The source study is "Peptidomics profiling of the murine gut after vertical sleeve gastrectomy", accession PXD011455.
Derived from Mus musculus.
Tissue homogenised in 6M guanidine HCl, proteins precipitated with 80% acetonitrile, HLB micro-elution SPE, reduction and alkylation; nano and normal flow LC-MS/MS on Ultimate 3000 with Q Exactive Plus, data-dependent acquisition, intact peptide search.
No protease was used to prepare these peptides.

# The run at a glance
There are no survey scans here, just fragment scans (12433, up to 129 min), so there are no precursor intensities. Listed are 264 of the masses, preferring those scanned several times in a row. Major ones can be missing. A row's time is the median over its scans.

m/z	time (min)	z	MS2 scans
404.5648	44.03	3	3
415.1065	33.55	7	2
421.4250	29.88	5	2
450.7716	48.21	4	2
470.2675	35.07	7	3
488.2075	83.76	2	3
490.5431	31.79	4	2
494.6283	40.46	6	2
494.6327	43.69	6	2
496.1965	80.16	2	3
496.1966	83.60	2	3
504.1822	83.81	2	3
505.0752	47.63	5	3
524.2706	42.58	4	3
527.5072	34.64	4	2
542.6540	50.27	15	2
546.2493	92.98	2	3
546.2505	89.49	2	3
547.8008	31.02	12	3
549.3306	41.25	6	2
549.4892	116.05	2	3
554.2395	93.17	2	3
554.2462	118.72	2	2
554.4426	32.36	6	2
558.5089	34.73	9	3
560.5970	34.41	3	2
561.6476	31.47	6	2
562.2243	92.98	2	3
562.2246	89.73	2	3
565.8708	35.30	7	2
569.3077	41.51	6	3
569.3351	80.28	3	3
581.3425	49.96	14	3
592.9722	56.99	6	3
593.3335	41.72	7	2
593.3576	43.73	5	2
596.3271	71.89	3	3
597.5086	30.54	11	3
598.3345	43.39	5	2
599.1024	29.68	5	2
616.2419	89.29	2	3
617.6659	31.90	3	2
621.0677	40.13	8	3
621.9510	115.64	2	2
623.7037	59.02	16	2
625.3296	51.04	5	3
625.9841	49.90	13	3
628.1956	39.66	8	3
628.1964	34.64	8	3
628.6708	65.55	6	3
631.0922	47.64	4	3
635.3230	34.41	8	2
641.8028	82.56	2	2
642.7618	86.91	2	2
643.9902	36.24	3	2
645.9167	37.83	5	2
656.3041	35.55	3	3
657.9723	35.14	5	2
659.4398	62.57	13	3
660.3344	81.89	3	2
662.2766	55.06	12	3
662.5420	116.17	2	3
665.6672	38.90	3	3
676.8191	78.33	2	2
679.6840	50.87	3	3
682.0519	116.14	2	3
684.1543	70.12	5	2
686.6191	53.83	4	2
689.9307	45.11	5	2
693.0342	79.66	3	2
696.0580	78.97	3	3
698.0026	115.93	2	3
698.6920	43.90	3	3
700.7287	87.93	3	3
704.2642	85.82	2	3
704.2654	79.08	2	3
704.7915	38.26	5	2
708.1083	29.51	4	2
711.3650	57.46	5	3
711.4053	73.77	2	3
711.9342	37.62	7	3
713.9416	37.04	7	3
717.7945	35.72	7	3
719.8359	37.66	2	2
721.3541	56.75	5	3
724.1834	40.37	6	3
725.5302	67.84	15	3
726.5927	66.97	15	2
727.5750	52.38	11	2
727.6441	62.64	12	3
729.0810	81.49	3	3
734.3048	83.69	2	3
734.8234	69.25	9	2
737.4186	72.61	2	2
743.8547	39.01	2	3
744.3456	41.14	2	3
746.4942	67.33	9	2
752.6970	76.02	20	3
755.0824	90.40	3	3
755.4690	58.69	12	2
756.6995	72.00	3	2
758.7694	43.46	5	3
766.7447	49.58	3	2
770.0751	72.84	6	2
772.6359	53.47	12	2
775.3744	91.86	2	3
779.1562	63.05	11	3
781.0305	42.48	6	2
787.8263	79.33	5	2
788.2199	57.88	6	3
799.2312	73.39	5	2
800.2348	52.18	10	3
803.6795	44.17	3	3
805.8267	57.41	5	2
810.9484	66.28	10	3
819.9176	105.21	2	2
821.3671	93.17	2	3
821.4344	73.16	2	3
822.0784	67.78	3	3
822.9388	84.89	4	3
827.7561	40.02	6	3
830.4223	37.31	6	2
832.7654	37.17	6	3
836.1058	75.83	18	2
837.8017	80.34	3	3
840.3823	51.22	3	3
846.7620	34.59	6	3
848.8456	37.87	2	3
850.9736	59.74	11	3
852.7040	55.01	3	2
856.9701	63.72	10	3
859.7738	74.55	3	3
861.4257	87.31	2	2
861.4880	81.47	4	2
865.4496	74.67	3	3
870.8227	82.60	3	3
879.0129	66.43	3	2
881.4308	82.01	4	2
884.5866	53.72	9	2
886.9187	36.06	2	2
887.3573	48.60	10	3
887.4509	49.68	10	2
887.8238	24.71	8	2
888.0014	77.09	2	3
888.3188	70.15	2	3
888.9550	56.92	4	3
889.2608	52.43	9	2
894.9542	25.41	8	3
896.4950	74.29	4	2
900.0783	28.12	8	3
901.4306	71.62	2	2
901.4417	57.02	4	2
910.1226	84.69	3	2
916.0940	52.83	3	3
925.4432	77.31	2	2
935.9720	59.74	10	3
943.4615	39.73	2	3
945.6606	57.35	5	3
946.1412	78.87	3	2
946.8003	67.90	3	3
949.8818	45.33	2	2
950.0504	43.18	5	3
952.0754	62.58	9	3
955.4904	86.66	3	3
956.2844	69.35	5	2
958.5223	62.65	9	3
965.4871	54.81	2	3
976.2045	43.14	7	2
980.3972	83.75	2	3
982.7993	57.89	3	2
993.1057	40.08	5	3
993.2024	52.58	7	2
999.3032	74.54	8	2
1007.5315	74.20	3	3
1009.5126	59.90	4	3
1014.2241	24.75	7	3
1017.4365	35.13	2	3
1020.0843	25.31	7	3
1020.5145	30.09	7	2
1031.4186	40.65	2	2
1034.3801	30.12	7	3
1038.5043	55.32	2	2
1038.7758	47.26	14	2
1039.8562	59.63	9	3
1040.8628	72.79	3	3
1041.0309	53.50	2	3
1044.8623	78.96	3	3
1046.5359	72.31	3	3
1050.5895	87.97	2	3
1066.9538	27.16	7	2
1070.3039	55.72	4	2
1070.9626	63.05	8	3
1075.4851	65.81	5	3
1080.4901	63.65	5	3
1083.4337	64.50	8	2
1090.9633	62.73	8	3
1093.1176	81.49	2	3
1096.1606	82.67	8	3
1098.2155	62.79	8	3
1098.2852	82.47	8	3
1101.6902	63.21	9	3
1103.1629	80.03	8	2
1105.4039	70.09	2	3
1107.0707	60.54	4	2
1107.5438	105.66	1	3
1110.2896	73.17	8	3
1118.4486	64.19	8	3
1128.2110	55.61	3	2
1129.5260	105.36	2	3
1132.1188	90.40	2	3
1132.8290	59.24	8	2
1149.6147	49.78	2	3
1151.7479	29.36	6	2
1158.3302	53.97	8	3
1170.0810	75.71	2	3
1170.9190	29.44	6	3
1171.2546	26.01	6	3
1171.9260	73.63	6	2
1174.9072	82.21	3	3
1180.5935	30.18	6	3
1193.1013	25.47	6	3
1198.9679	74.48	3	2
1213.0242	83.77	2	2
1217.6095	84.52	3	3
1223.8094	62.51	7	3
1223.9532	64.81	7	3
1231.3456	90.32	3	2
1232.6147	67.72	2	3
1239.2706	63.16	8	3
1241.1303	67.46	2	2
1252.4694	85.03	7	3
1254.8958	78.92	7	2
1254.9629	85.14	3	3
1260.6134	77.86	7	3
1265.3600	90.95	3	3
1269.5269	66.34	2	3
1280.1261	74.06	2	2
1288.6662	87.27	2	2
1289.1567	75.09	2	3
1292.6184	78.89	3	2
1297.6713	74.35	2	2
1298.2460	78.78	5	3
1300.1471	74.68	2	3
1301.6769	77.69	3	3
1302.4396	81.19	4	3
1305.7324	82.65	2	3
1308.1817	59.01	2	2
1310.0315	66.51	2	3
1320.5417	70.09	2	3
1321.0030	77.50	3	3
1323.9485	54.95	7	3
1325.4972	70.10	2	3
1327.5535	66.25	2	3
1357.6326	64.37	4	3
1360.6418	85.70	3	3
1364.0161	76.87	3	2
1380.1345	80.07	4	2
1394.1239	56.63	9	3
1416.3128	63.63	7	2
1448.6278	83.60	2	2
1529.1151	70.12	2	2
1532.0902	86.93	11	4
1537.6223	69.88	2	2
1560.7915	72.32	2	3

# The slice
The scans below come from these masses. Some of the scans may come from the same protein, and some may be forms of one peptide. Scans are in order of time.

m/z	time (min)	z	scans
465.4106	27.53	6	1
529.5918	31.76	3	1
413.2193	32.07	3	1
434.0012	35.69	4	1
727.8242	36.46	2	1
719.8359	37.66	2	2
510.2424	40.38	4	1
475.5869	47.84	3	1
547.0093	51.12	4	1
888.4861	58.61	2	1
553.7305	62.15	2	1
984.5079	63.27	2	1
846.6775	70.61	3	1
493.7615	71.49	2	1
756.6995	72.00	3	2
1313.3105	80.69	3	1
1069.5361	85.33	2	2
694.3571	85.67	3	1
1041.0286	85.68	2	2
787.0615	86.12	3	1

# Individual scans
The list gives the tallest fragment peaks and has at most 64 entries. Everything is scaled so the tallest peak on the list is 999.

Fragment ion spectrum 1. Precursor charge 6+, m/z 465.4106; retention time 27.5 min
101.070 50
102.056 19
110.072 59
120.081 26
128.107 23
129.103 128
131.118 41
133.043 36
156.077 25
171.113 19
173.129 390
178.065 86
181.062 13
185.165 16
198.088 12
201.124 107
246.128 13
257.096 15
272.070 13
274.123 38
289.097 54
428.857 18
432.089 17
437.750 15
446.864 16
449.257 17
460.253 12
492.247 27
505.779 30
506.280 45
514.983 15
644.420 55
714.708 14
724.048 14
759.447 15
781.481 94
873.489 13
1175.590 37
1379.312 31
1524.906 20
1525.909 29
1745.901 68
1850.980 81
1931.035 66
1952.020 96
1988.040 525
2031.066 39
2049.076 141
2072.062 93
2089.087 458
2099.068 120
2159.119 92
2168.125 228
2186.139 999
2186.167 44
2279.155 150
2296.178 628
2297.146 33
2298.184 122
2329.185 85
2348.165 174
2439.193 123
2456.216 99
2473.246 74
Fragment ions: 156.077 (y1) | 1175.590 (y9) | 1745.901 (y14) | 1931.035 (y16) | 1988.040 (y17) | 2089.087 (y18) | 2186.139 (y19) | 201.124 (b2) | 2072.062 (y18-NH3) | 2168.125 (y19-H2O) | 2296.178 (y20-H2O) | 2456.216 (y21-H2O) | 173.129 (a2) | 246.128 (internal-LC(+57.02)-CO) | 274.123 (internal-LC(+57.02)) | 289.097 (internal-C(+57.02)Q) | 101.070 (imm. Q) | 102.056 (imm. E) | 110.072 (imm. H) | 120.081 (imm. F) | 133.043 (imm. C(cam))
Candidate: TVLC(+57.02)QPTGGKARLTEGC(+57.02)SFRRKQH (prob. 90%)
From: Small ribosomal subunit protein eS27 (Rps27, Q6ZWU9) (or a close relative)

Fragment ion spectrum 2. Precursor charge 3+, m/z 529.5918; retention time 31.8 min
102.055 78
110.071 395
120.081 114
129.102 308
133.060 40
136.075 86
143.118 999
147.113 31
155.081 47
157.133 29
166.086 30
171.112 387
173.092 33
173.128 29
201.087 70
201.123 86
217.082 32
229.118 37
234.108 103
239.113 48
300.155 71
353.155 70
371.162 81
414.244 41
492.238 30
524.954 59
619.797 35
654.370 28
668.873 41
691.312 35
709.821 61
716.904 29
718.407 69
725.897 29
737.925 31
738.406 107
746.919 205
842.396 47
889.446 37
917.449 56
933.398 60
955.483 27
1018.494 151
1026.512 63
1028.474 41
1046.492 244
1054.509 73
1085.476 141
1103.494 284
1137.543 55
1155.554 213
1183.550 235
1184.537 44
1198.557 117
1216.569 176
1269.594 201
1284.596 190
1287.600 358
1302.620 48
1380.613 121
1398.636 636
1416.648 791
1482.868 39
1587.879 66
Fragment ions: 133.060 (y1) | 234.108 (y2) | 371.162 (y3) | 1216.569 (y10) | 1287.600 (y11) | 1416.648 (y12) | 171.112 (b2) | 300.155 (b3) | 217.082 (y2-NH3) | 353.155 (y3-H2O) | 1085.476 (y9-H2O) | 1198.557 (y10-H2O) | 1269.594 (y11-H2O) | 1398.636 (y12-H2O) | 143.118 (a2) | 173.092 (internal-EA-CO) | 173.128 (internal-IS-CO) | 201.087 (internal-EA) | 201.123 (internal-IS) | 229.118 (internal-VE) | 239.113 (internal-HT) | 102.055 (imm. E) | 110.071 (imm. H)
Candidate: AVEAISDRTC(+57.02)IHTN (prob. 99%)
From: Cathepsin B (Ctsb, P10605)

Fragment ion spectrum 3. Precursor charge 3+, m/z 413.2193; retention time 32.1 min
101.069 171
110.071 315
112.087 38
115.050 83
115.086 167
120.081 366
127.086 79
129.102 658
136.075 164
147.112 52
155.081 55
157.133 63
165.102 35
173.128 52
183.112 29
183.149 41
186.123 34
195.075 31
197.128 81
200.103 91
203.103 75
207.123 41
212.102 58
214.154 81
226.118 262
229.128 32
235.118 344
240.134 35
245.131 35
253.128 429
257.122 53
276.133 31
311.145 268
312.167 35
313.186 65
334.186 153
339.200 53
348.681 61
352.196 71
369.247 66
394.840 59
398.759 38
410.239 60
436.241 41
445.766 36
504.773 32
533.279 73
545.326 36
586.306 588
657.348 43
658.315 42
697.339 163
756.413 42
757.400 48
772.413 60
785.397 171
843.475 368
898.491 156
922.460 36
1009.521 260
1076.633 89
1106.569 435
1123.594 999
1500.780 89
Fragment ions: 253.128 (y2) | 352.196 (y3) | 245.131 (y4(2+)) | 586.306 (y5) | 785.397 (y7) | 898.491 (y8) | 1123.594 (y10) | 115.050 (b2) | 212.102 (b3) | 235.118 (y2-H2O) | 334.186 (y3-H2O) | 697.339 (y6-NH3) | 1009.521 (y9-NH3) | 1106.569 (y10-NH3) | 533.279 (b11-NH3(2+)) | 127.086 (internal-GP-CO) | 155.081 (internal-GP) | 197.128 (internal-VP) | 200.103 (internal-AQ) | 226.118 (internal-PQ) | 313.186 (internal-QIA) | 339.200 (internal-PQI) | 410.239 (internal-PQIA) | 101.069 (imm. Q) | 110.071 (imm. H)
Candidate: GGPQIAQPHVPH (prob. 99%)
From: Amine oxidase (Aoc1l3, Q6WIZ7)

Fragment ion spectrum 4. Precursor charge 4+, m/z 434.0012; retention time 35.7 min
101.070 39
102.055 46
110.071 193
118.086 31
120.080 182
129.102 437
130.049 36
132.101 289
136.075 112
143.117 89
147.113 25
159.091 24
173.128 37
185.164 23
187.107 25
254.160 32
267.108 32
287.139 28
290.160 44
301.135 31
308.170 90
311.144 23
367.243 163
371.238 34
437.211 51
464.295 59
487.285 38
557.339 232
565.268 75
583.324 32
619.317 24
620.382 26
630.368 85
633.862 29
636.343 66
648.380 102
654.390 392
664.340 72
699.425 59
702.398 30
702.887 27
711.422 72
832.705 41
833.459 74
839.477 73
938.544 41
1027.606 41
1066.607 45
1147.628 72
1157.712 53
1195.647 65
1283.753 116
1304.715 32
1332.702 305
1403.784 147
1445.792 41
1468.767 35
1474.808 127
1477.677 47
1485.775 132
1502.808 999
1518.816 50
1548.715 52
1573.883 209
Fragment ions: 132.101 (y1) | 308.170 (b3) | 437.211 (b4) | 565.268 (b5) | 664.340 (b6) | 1147.628 (b10) | 1445.792 (b13) | 1502.808 (b14) | 290.160 (b3-H2O) | 1485.775 (b14-NH3) | 143.117 (a2) | 636.343 (a6) | 1474.808 (a14) | 101.070 (imm. Q) | 102.055 (imm. E) | 110.071 (imm. H)
Candidate: GIHEQVQKARLQGGVL (prob. 99%)
From: Lysosomal acid phosphatase (Acp2, P24638)

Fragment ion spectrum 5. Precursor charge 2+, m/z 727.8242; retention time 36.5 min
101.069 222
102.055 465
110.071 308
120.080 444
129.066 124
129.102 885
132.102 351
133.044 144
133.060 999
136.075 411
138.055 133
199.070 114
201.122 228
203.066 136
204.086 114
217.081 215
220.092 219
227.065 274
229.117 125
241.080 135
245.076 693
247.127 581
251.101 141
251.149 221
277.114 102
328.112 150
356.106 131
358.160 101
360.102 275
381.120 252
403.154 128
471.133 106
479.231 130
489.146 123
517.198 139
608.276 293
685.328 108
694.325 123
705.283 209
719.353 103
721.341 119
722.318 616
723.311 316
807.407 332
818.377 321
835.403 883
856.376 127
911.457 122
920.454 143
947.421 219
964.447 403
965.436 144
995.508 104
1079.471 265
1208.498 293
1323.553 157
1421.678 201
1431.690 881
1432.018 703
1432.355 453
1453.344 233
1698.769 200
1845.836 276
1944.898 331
Fragment ions: 132.102 (y1) | 247.127 (y2) | 251.149 (b2) | 479.231 (b4) | 608.276 (b5) | 722.318 (b6) | 835.403 (b7) | 964.447 (b8) | 1079.471 (b9) | 229.117 (y2-H2O) | 358.160 (y3-H2O) | 818.377 (b7-NH3) | 947.421 (b8-NH3) | 694.325 (a6) | 807.407 (a7) | 360.102 (internal-DED) | 489.146 (internal-EDED) | 102.055 (imm. E) | 110.071 (imm. H)
Candidate: IHNNENIEDEDL (prob. 99%)
From: Amine oxidase (Aoc1l3, Q6WIZ7)

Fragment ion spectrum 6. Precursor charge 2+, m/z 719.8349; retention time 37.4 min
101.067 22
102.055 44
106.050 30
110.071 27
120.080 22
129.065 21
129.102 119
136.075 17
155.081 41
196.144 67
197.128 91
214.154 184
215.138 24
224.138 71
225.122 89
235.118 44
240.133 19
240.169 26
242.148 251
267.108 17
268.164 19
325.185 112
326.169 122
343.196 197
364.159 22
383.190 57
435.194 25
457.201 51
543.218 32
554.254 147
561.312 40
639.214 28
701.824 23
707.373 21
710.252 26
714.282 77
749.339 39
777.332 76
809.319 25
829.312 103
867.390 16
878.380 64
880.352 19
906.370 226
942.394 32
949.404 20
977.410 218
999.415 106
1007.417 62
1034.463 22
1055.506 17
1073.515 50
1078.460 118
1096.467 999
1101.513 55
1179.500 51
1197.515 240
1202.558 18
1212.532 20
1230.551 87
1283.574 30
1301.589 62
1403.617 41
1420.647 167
Fragment ions: 457.201 (y4) | 554.254 (y5) | 714.282 (y6) | 829.312 (y7) | 942.394 (y8) | 999.415 (y9) | 1096.467 (y10) | 1197.515 (y11) | 242.148 (b2) | 343.196 (b3) | 102.055 (y1-H2O) | 1078.460 (y10-H2O) | 1179.500 (y11-H2O) | 224.138 (b2-H2O) | 225.122 (b2-NH3) | 325.185 (b3-H2O) | 326.169 (b3-NH3) | 707.373 (b7-H2O) | 1101.513 (b10-H2O) | 1230.551 (b11-H2O) | 1301.589 (b12-H2O) | 214.154 (a2) | 155.081 (internal-PG) | 197.128 (internal-LT-H2O) | 215.138 (internal-LT) | 235.118 (internal-PH) | 267.108 (internal-HE) | 268.164 (internal-PGI) | 364.159 (internal-PHE) | 383.190 (internal-PGID) | 435.194 (internal-PHEA) | 543.218 (internal-PGIDC(+57.02)) | 110.071 (imm. H)
Candidate: QLTPGIDC(+57.02)PHEAT (prob. 99%)
From: Amine oxidase (Aoc1l3, Q6WIZ7)

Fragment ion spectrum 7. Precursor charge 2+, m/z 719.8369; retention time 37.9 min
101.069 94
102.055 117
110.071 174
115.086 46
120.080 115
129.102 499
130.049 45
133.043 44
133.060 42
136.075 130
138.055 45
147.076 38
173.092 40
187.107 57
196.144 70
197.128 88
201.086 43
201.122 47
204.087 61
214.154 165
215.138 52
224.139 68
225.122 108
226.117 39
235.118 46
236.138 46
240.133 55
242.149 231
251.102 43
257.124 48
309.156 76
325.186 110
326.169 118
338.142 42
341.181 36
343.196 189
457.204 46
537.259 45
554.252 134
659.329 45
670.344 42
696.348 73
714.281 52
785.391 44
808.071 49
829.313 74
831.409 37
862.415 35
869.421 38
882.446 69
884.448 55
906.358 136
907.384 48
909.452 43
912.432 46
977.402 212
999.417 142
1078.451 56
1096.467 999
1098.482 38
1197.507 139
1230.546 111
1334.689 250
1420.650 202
Same precursor as scan 6. The peaks in common include scan 6's b3, y4, y5, y6, y7, y9, y10 and y11.
Fragment ions: 457.204 (y4) | 554.252 (y5) | 714.281 (y6) | 829.313 (y7) | 999.417 (y9) | 1096.467 (y10) | 1197.507 (y11) | 242.149 (b2) | 343.196 (b3) | 102.055 (y1-H2O) | 173.092 (y2-H2O) | 1078.451 (y10-H2O) | 224.139 (b2-H2O) | 225.122 (b2-NH3) | 325.186 (b3-H2O) | 326.169 (b3-NH3) | 1230.546 (b11-H2O) | 101.069 (a1) | 214.154 (a2) | 197.128 (internal-LT-H2O) | 201.086 (internal-EA) | 215.138 (internal-LT) | 235.118 (internal-PH) | 338.142 (internal-HEA) | 110.071 (imm. H) | 133.043 (imm. C(cam))
Candidate: QLTPGIDC(+57.02)PHEAT (prob. 99%)
From: Amine oxidase (Aoc1l3, Q6WIZ7)

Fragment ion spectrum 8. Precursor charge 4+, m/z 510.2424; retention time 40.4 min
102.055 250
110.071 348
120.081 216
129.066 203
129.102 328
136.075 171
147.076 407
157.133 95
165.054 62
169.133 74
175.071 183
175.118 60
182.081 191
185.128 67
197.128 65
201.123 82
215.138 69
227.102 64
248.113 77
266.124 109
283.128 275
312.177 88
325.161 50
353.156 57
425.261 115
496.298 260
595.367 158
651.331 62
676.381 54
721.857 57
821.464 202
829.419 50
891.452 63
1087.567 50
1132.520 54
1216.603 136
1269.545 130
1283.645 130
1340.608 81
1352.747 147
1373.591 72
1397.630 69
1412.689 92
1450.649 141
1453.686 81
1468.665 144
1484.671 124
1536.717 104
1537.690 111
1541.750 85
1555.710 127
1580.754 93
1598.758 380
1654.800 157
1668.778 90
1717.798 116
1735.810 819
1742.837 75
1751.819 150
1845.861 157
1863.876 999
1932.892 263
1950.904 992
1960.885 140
Fragment ions: 182.081 (y1) | 283.128 (y2) | 1283.645 (y11) | 1412.689 (y12) | 1541.750 (y13) | 1598.758 (y14) | 1735.810 (y15) | 1863.876 (y17) | 1950.904 (y18) | 175.071 (b2) | 1580.754 (y14-H2O) | 1717.798 (y15-H2O) | 1845.861 (y17-H2O) | 1932.892 (y18-H2O) | 147.076 (a2) | 129.066 (internal-GA) | 157.133 (internal-AL-CO) | 185.128 (internal-AL) | 197.128 (internal-LT-H2O) | 215.138 (internal-LT) | 266.124 (internal-GAH) | 353.156 (internal-SGAH) | 102.055 (imm. E) | 110.071 (imm. H) | 136.075 (imm. Y)
Candidate: SSGAHGEEGSARMWKALTY (prob. 99%)
From: Cytochrome c oxidase subunit 6A1, mitochondrial (Cox6a1, P43024)

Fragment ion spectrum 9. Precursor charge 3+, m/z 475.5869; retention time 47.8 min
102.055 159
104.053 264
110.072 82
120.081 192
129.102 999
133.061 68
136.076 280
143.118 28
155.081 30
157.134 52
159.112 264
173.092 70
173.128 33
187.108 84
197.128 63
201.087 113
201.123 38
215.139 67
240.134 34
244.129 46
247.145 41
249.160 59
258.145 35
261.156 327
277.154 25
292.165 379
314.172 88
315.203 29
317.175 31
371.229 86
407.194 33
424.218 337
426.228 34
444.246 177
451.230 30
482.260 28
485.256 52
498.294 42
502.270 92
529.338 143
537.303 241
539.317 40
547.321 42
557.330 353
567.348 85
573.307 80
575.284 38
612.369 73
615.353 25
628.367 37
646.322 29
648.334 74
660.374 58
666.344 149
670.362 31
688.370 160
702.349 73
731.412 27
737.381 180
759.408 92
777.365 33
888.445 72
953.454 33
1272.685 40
Fragment ions: 133.061 (y1) | 261.156 (y2) | 424.218 (y3) | 537.303 (y4) | 666.344 (y5) | 737.381 (y6) | 187.108 (b2) | 315.203 (b3) | 444.246 (b4) | 557.330 (b5) | 688.370 (b6) | 759.408 (b7) | 888.445 (b8) | 244.129 (y2-NH3) | 407.194 (y3-NH3) | 648.334 (y5-H2O) | 539.317 (b5-H2O) | 670.362 (b6-H2O) | 159.112 (a2) | 529.338 (a5) | 660.374 (a6) | 731.412 (a7) | 173.092 (internal-AE-CO) | 201.087 (internal-AE) | 240.134 (internal-KE-H2O) | 249.160 (internal-IY-CO) | 258.145 (internal-KE) | 277.154 (internal-IY) | 292.165 (internal-YK) | 314.172 (internal-AEI) | 371.229 (internal-KEI) | 502.270 (internal-KEIM) | 102.055 (imm. E) | 104.053 (imm. M) | 136.076 (imm. Y)
Candidate: SVKEIMAEIYKN (prob. 99%)
From: Cathepsin B (Ctsb, P10605)

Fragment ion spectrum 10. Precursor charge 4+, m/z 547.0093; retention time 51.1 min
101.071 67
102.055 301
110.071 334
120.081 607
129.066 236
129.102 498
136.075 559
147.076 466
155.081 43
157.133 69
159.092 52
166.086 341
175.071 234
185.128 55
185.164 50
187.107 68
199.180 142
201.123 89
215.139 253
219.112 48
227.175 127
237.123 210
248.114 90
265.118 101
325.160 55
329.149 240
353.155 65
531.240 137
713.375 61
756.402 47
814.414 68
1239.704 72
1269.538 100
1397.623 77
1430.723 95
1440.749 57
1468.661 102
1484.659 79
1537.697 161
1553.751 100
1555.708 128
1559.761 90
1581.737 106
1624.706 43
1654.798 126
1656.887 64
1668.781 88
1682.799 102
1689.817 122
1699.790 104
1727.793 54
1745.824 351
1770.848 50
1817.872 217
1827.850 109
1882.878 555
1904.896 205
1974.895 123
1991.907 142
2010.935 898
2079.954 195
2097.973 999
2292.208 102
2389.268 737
Relative to scan 8, the neutral mass is about 147.07 Da heavier. Shared peaks include that scan's b2. Moved by the same mass: scan 8's y1 to 329.149 (y2 here), y11 to 1430.723 (y12 here), y12 to 1559.761 (y13 here), y14 to 1745.824 (y15 here), y15 to 1882.878 (y16 here).
Fragment ions: 166.086 (y1) | 329.149 (y2) | 1430.723 (y12) | 1559.761 (y13) | 1745.824 (y15) | 1882.878 (y16) | 2010.935 (y18) | 2097.973 (y19) | 175.071 (b2) | 1727.793 (y15-H2O) | 2079.954 (y19-H2O) | 1624.706 (b16-H2O) | 147.076 (a2) | 101.071 (internal-GA-CO) | 129.066 (internal-GA) | 157.133 (internal-AL-CO) | 185.128 (internal-AL) | 215.139 (internal-LT) | 237.123 (internal-TY-CO) | 265.118 (internal-TY) | 353.155 (internal-SGAH) | 102.055 (imm. E) | 110.071 (imm. H) | 120.081 (imm. F) | 136.075 (imm. Y) | 159.092 (imm. W)
Candidate: SSGAHGEEGSARMWKALTYF (prob. 90%)
From: Cytochrome c oxidase subunit 6A1, mitochondrial (Cox6a1, P43024)

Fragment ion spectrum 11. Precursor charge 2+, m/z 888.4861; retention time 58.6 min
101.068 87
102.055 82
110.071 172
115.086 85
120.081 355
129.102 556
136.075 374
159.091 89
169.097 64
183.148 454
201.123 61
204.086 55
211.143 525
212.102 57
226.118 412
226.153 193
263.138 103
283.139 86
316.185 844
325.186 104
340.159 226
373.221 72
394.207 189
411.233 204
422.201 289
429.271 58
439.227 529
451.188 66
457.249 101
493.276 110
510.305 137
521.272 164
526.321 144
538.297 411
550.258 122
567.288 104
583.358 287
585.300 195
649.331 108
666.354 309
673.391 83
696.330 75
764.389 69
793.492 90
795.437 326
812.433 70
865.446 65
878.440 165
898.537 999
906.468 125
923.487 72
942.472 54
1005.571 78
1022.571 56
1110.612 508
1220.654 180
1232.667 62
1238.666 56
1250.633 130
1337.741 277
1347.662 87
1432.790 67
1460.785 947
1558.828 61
Fragment ions: 316.185 (y3) | 429.271 (y4) | 526.321 (y5) | 673.391 (y6) | 898.537 (y8) | 1110.612 (y10) | 1238.666 (y11) | 1337.741 (y12) | 212.102 (b3) | 340.159 (b4) | 439.227 (b5) | 538.297 (b6) | 666.354 (b7) | 878.440 (b9) | 1250.633 (b12) | 1460.785 (b14) | 201.123 (y2-H2O) | 1220.654 (y11-H2O) | 422.201 (b5-NH3) | 521.272 (b6-NH3) | 649.331 (b7-NH3) | 411.233 (a5) | 510.305 (a6) | 1432.790 (a14) | 183.148 (internal-PI-CO) | 211.143 (internal-PI) | 226.118 (internal-PQ) | 226.153 (internal-PK) | 283.139 (internal-GPQ) | 325.186 (internal-PQV) | 373.221 (internal-PKF) | 583.358 (internal-PKFPI) | 585.300 (internal-PDPKF) | 120.081 (imm. F)
Candidate: GGPQVVQPDPKFPIPIS (prob. 99%)
From: Amine oxidase (Aoc1l3, Q6WIZ7)

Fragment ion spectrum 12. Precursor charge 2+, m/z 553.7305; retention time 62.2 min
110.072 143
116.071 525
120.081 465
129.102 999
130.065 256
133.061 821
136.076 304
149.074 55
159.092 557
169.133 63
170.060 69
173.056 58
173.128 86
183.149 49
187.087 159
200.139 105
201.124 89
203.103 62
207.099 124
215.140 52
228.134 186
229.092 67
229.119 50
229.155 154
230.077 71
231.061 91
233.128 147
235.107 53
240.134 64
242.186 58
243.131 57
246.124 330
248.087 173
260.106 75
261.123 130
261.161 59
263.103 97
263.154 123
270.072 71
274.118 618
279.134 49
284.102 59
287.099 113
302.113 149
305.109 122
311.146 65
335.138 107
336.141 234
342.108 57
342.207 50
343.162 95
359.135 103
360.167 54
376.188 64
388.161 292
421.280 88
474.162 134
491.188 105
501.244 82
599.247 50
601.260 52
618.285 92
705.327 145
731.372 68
Fragment ions: 133.061 (y1) | 248.087 (y2) | 305.109 (y3) | 491.188 (y4) | 274.118 (b2) | 388.161 (b3) | 501.244 (b4) | 230.077 (y2-H2O) | 231.061 (y2-NH3) | 287.099 (y3-H2O) | 474.162 (y4-NH3) | 599.247 (b5-NH3) | 246.124 (a2) | 360.167 (a3) | 343.162 (internal-NLD) | 359.135 (internal-DWG) | 159.092 (imm. W)
Candidate: SWNLDWGDN (prob. 98%)
From: Cathepsin B (Ctsb, P10605)

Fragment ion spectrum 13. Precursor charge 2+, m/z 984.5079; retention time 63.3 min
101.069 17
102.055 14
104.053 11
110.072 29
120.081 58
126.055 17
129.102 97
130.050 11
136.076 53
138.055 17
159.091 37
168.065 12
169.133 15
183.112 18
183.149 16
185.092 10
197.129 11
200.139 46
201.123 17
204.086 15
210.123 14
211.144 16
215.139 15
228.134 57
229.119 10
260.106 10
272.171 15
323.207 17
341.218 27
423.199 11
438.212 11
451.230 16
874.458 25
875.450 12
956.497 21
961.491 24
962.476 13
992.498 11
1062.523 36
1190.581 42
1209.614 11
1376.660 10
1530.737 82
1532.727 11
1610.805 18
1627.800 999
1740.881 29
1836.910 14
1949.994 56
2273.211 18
Fragment ions: 272.171 (y2) | 874.458 (y7) | 961.491 (y8) | 1062.523 (y9) | 1190.581 (y10) | 1376.660 (y11) | 1530.737 (y13) | 1627.800 (y14) | 1740.881 (y15) | 228.134 (b2) | 341.218 (b3) | 1610.805 (y14-NH3) | 210.123 (b2-H2O) | 323.207 (b3-H2O) | 101.069 (a1) | 200.139 (a2) | 183.149 (internal-LP-CO) | 185.092 (internal-SP) | 211.144 (internal-LP) | 438.212 (internal-PPGW) | 120.081 (imm. F) | 159.091 (imm. W)
Candidate: QVLPPGWQTSPAFTWPR (prob. 99%)
From: Amine oxidase (Aoc1l3, Q6WIZ7)

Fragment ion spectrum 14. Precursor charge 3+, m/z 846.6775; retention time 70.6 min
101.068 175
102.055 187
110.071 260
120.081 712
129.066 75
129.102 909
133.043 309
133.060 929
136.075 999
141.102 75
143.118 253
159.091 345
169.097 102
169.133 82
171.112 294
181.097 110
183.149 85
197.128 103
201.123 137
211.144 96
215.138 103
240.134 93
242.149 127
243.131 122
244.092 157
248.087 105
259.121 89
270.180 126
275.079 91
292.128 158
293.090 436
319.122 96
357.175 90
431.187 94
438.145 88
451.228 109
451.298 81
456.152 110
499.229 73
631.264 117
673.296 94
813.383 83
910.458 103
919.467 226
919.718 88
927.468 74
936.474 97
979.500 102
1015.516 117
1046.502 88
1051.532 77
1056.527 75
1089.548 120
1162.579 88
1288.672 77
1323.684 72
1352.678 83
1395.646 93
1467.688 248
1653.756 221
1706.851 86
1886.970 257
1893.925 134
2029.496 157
Fragment ions: none
Candidate: unidentified

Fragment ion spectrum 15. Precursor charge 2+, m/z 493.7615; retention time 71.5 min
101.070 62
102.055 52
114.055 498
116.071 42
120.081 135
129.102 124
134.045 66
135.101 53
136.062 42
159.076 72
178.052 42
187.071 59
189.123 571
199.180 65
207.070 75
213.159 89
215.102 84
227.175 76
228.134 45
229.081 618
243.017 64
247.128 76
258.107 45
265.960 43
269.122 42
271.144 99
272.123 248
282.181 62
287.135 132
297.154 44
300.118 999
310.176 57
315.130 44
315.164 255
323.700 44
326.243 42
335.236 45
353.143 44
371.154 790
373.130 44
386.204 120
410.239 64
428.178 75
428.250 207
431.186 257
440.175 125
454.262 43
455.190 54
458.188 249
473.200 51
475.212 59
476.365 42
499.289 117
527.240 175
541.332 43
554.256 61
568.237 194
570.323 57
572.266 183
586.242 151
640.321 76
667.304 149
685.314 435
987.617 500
Fragment ions: 189.123 (y2) | 114.055 (b1) | 229.081 (b2) | 300.118 (b3) | 371.154 (b4) | 458.188 (b5) | 586.242 (b6) | 685.314 (b7) | 353.143 (b4-H2O) | 440.175 (b5-H2O) | 568.237 (b6-H2O) | 667.304 (b7-H2O) | 272.123 (a3) | 159.076 (internal-AS) | 187.071 (internal-DA) | 199.180 (internal-LL-CO) | 213.159 (internal-VL) | 227.175 (internal-LL) | 228.134 (internal-QV) | 258.107 (internal-DAA) | 269.122 (internal-ASQ-H2O) | 287.135 (internal-ASQ) | 297.154 (internal-SQV-H2O) | 315.164 (internal-SQV) | 326.243 (internal-VLL) | 386.204 (internal-ASQV) | 428.250 (internal-SQVL) | 101.070 (imm. Q)
Candidate: (+42.01)-ADAASQVLLG (prob. 99%)
From: Mitochondrial carrier homolog 2 (Mtch2, Q791V5)

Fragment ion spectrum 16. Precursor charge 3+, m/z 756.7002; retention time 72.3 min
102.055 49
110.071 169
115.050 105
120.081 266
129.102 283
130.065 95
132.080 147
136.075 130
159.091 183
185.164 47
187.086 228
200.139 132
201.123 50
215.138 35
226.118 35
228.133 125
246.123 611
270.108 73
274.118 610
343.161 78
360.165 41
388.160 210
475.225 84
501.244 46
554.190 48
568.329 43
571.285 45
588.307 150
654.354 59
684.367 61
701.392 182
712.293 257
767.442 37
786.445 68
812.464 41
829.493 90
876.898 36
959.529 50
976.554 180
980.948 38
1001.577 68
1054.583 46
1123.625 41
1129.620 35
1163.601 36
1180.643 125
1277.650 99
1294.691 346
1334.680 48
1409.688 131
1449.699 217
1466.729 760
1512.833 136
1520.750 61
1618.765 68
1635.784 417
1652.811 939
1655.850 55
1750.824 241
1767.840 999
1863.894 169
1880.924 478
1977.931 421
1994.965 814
Against scan 12, this peptide measures about 1161.63 Da heavier. Recurring here: that scan's b2, b3 and b4. Shifted by that mass: that scan's y1 to 1294.691 (y11 here), y3 to 1466.729 (y13 here), y4 to 1652.811 (y14 here).
Fragment ions: 475.225 (y4) | 588.307 (y5) | 701.392 (y6) | 829.493 (y7) | 976.554 (y8) | 1123.625 (y9) | 1180.643 (y10) | 1294.691 (y11) | 1466.729 (y13) | 1652.811 (y14) | 1767.840 (y15) | 1880.924 (y16) | 1994.965 (y17) | 274.118 (b2) | 388.160 (b3) | 501.244 (b4) | 115.050 (y1-H2O) | 571.285 (y5-NH3) | 684.367 (y6-NH3) | 812.464 (y7-NH3) | 959.529 (y8-NH3) | 1277.650 (y11-NH3) | 1449.699 (y13-NH3) | 1635.784 (y14-NH3) | 1750.824 (y15-NH3) | 1863.894 (y16-NH3) | 1977.931 (y17-NH3) | 246.123 (a2) | 360.165 (a3) | 200.139 (internal-NL-CO) | 228.133 (internal-NL) | 343.161 (internal-NLD) | 102.055 (imm. E) | 120.081 (imm. F) | 159.091 (imm. W)
Candidate: SWNLDWGDNGFFKILRGEN (prob. 99%)
From: Cathepsin B (Ctsb, P10605)

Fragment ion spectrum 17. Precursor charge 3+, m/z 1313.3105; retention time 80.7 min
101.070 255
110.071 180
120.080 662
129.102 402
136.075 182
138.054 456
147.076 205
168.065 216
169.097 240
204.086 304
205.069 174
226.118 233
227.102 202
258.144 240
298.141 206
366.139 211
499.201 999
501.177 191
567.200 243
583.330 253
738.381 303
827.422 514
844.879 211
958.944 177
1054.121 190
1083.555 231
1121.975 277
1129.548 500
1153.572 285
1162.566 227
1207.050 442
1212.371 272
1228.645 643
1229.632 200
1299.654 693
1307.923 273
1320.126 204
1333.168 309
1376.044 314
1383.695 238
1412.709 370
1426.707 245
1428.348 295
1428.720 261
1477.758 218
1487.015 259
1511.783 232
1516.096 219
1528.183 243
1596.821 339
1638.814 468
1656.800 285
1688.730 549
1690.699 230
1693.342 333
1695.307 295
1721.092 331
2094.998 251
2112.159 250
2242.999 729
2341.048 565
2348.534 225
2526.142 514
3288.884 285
Fragment ions: none
Candidate: no confident match

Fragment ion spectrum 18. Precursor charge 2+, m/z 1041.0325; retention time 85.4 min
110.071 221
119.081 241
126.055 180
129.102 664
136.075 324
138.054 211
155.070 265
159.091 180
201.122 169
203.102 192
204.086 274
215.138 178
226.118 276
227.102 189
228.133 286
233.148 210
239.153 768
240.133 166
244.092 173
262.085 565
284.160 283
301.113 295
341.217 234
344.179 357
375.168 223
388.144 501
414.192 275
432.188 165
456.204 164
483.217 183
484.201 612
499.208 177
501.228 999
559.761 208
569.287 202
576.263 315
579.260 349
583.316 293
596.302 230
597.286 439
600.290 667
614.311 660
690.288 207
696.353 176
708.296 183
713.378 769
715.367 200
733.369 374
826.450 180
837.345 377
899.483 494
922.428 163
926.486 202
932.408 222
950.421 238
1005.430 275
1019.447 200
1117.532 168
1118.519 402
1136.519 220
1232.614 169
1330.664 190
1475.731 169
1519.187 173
Fragment ions: 233.148 (y2) | 733.369 (y7) | 262.085 (b2) | 375.168 (b3) | 432.188 (b4) | 579.260 (b5) | 708.296 (b6) | 837.345 (b7) | 950.421 (b8) | 1136.519 (b10) | 215.138 (y2-H2O) | 715.367 (y7-H2O) | 690.288 (b6-H2O) | 932.408 (b8-H2O) | 1019.447 (b9-H2O) | 1118.519 (b10-H2O) | 1330.664 (b12-H2O) | 922.428 (a8) | 301.113 (internal-GEN) | 341.217 (internal-NLL) | 388.144 (internal-SGEN)
Candidate: TC(+57.02)LGFEELSVLVSGENLLT (prob. 99%)
From: Gamma-glutamyl hydrolase (Ggh, Q9Z0L8)

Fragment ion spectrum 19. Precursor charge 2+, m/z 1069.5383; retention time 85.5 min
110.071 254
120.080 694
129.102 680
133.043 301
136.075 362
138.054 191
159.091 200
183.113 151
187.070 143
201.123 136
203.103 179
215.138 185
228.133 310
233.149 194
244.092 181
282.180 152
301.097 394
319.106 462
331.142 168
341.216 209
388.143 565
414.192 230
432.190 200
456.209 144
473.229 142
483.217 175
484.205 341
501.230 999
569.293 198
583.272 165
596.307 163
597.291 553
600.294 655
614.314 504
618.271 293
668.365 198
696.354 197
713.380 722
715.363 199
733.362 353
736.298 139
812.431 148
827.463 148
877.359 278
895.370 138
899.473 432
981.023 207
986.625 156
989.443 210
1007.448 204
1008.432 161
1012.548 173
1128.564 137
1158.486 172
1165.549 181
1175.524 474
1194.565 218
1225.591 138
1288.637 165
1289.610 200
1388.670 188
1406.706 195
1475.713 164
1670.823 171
Against scan 18, the neutral mass is about 57.01 Da heavier. Shared peaks include that scan's y2. Moved by the same mass: scan 18's b3 to 432.190 (b4 here), b8 to 1007.448 (b9 here).
Fragment ions: 233.149 (y2) | 319.106 (b3) | 432.190 (b4) | 1007.448 (b9) | 215.138 (y2-H2O) | 715.363 (y7-H2O) | 301.097 (b3-H2O) | 618.271 (b6-H2O) | 989.443 (b9-H2O) | 331.142 (internal-C(+57.02)LG) | 341.216 (internal-NLL) | 388.143 (internal-SGEN) | 120.080 (imm. F) | 133.043 (imm. C(cam))
Candidate: GTC(+57.02)LGFEELSVLVSGENLLT (prob. 90%)
From: Gamma-glutamyl hydrolase (Ggh, Q9Z0L8)

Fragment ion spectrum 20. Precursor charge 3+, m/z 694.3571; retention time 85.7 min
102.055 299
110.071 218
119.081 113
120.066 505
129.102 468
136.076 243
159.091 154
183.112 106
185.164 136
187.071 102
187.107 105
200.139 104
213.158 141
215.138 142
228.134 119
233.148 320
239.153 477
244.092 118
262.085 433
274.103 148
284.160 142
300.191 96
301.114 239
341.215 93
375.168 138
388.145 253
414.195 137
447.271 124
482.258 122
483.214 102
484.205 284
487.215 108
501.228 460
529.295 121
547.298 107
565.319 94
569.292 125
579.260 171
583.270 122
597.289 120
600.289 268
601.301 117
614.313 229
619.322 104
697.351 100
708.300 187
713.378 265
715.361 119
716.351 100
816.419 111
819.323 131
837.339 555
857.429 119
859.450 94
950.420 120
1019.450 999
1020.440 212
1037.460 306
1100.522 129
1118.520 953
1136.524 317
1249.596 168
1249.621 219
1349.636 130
Same neutral mass as scan 18, at another charge and at about the same time. The peaks in common include scan 18's b2, b3, b5, b6, b7, b8, b10 and y2.
Fragment ions: 120.066 (y1) | 233.148 (y2) | 262.085 (b2) | 375.168 (b3) | 579.260 (b5) | 708.300 (b6) | 837.339 (b7) | 950.420 (b8) | 1037.460 (b9) | 1136.524 (b10) | 1249.621 (b11) | 102.055 (y1-H2O) | 215.138 (y2-H2O) | 715.361 (y7-H2O) | 716.351 (y7-NH3) | 819.323 (b7-H2O) | 1019.450 (b9-H2O) | 1118.520 (b10-H2O) | 185.164 (internal-VL-CO) | 187.071 (internal-GE) | 187.107 (internal-SV) | 200.139 (internal-NL-CO) | 213.158 (internal-VL) | 228.134 (internal-NL) | 244.092 (internal-EN) | 274.103 (internal-SGE) | 300.191 (internal-LSV) | 301.114 (internal-GEN) | 341.215 (internal-NLL) | 388.145 (internal-SGEN) | 414.195 (internal-GENL)
Candidate: TC(+57.02)LGFEELSVLVSGENLLT (prob. 99%)
From: Gamma-glutamyl hydrolase (Ggh, Q9Z0L8)

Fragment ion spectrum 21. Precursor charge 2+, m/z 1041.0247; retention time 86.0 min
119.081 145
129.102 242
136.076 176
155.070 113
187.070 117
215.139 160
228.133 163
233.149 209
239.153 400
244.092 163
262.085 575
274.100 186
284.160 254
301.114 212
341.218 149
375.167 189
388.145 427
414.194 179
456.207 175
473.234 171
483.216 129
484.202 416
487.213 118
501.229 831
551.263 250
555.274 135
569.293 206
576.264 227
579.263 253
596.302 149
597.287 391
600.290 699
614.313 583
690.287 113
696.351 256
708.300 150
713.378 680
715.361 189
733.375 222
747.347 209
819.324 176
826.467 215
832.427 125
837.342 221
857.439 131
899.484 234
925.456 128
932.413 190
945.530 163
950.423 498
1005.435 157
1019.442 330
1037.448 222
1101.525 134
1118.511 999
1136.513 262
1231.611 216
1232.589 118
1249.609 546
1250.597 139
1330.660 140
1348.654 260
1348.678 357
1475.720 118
Same neutral mass as scan 20, in a different charge state and at about the same time. Recurring here: that scan's b5, b6, b7, b8, b9, b10, b11 and y2.
Fragment ions: 233.149 (y2) | 733.375 (y7) | 832.427 (y8) | 945.530 (y9) | 262.085 (b2) | 375.167 (b3) | 579.263 (b5) | 708.300 (b6) | 837.342 (b7) | 950.423 (b8) | 1037.448 (b9) | 1136.513 (b10) | 1249.609 (b11) | 1348.678 (b12) | 215.139 (y2-H2O) | 715.361 (y7-H2O) | 690.287 (b6-H2O) | 819.324 (b7-H2O) | 932.413 (b8-H2O) | 1019.442 (b9-H2O) | 1118.511 (b10-H2O) | 1231.611 (b11-H2O) | 1330.660 (b12-H2O) | 551.263 (a5) | 274.100 (internal-SGE) | 301.114 (internal-GEN) | 341.218 (internal-NLL) | 388.145 (internal-SGEN) | 414.194 (internal-GENL)
Candidate: TC(+57.02)LGFEELSVLVSGENLLT (prob. 99%)
From: Gamma-glutamyl hydrolase (Ggh, Q9Z0L8)

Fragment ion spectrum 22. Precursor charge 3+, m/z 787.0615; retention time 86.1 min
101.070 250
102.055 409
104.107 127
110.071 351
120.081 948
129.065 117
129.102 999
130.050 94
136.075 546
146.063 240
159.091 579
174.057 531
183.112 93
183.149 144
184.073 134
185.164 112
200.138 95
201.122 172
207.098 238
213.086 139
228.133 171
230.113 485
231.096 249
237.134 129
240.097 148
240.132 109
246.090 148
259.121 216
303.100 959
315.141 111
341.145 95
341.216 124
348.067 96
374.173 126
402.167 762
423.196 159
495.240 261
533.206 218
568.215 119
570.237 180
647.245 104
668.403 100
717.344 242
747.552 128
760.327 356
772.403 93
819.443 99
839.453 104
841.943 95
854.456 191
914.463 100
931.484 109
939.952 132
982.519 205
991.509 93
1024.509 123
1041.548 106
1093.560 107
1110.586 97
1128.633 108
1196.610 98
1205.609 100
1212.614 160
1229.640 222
Fragment ions: 1229.640 (y10) | 1093.560 (y18(2+)) | 174.057 (b1) | 303.100 (b2) | 402.167 (b3) | 533.206 (b4) | 647.245 (b5) | 760.327 (b6) | 102.055 (y1-H2O) | 230.113 (y2-H2O) | 231.096 (y2-NH3) | 1212.614 (y10-NH3) | 146.063 (a1) | 374.173 (a3) | 341.216 (internal-NLI) | 101.070 (imm. Q) | 159.091 (imm. W)
Candidate: (+42.01)-MEVMNLIEQPIKVTEWQQT (prob. 90%)
From: Junction plakoglobin (Jup, Q02257)

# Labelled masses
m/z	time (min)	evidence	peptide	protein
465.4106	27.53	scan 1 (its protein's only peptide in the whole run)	TVLC(+57.02)QPTGGKARLTEGC(+57.02)SFRRKQH	Rps27 (or a close relative) (rests on one peptide)
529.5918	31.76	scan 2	AVEAISDRTC(+57.02)IHTN	Ctsb
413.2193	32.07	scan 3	GGPQIAQPHVPH	Aoc1l3
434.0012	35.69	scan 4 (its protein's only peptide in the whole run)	GIHEQVQKARLQGGVL	Acp2 (rests on one peptide)
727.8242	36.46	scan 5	IHNNENIEDEDL	Aoc1l3
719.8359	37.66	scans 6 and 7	QLTPGIDC(+57.02)PHEAT	Aoc1l3
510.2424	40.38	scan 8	SSGAHGEEGSARMWKALTY	Cox6a1
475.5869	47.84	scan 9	SVKEIMAEIYKN	Ctsb
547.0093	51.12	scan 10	SSGAHGEEGSARMWKALTYF	Cox6a1
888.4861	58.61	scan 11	GGPQVVQPDPKFPIPIS	Aoc1l3
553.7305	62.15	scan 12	SWNLDWGDN	Ctsb
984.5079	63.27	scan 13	QVLPPGWQTSPAFTWPR	Aoc1l3
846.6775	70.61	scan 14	unlabelled	-
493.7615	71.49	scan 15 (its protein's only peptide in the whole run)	(+42.01)-ADAASQVLLG	Mtch2 (rests on one peptide)
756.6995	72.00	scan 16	SWNLDWGDNGFFKILRGEN	Ctsb
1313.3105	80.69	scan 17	unlabelled	-
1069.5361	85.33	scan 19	GTC(+57.02)LGFEELSVLVSGENLLT	Ggh
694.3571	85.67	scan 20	TC(+57.02)LGFEELSVLVSGENLLT	Ggh
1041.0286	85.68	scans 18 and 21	TC(+57.02)LGFEELSVLVSGENLLT	Ggh
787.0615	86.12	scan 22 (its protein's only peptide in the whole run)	(+42.01)-MEVMNLIEQPIKVTEWQQT	Jup (rests on one peptide)

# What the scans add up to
- Scans 2, 9, 12 and 16: 4 peptides of Cathepsin B (Ctsb, P10605). These scans cover residues 113-126, 235-246 and 299-317 of its 339 residues.
- Scans 3, 5, 6, 7, 11 and 13: 5 peptides of Amine oxidase (Aoc1l3, Q6WIZ7). These scans cover residues 352-368, 406-417, 492-504, 704-720 and 755-766 of its 820 residues.
- Scans 8 and 10: 2 peptides of Cytochrome c oxidase subunit 6A1, mitochondrial (Cox6a1, P43024). These scans cover residues 27-46 of its 111 residues.
- Scans 18, 19, 20 and 21: 2 peptides of Gamma-glutamyl hydrolase (Ggh, Q9Z0L8). These scans cover residues 131-150 of its 317 residues.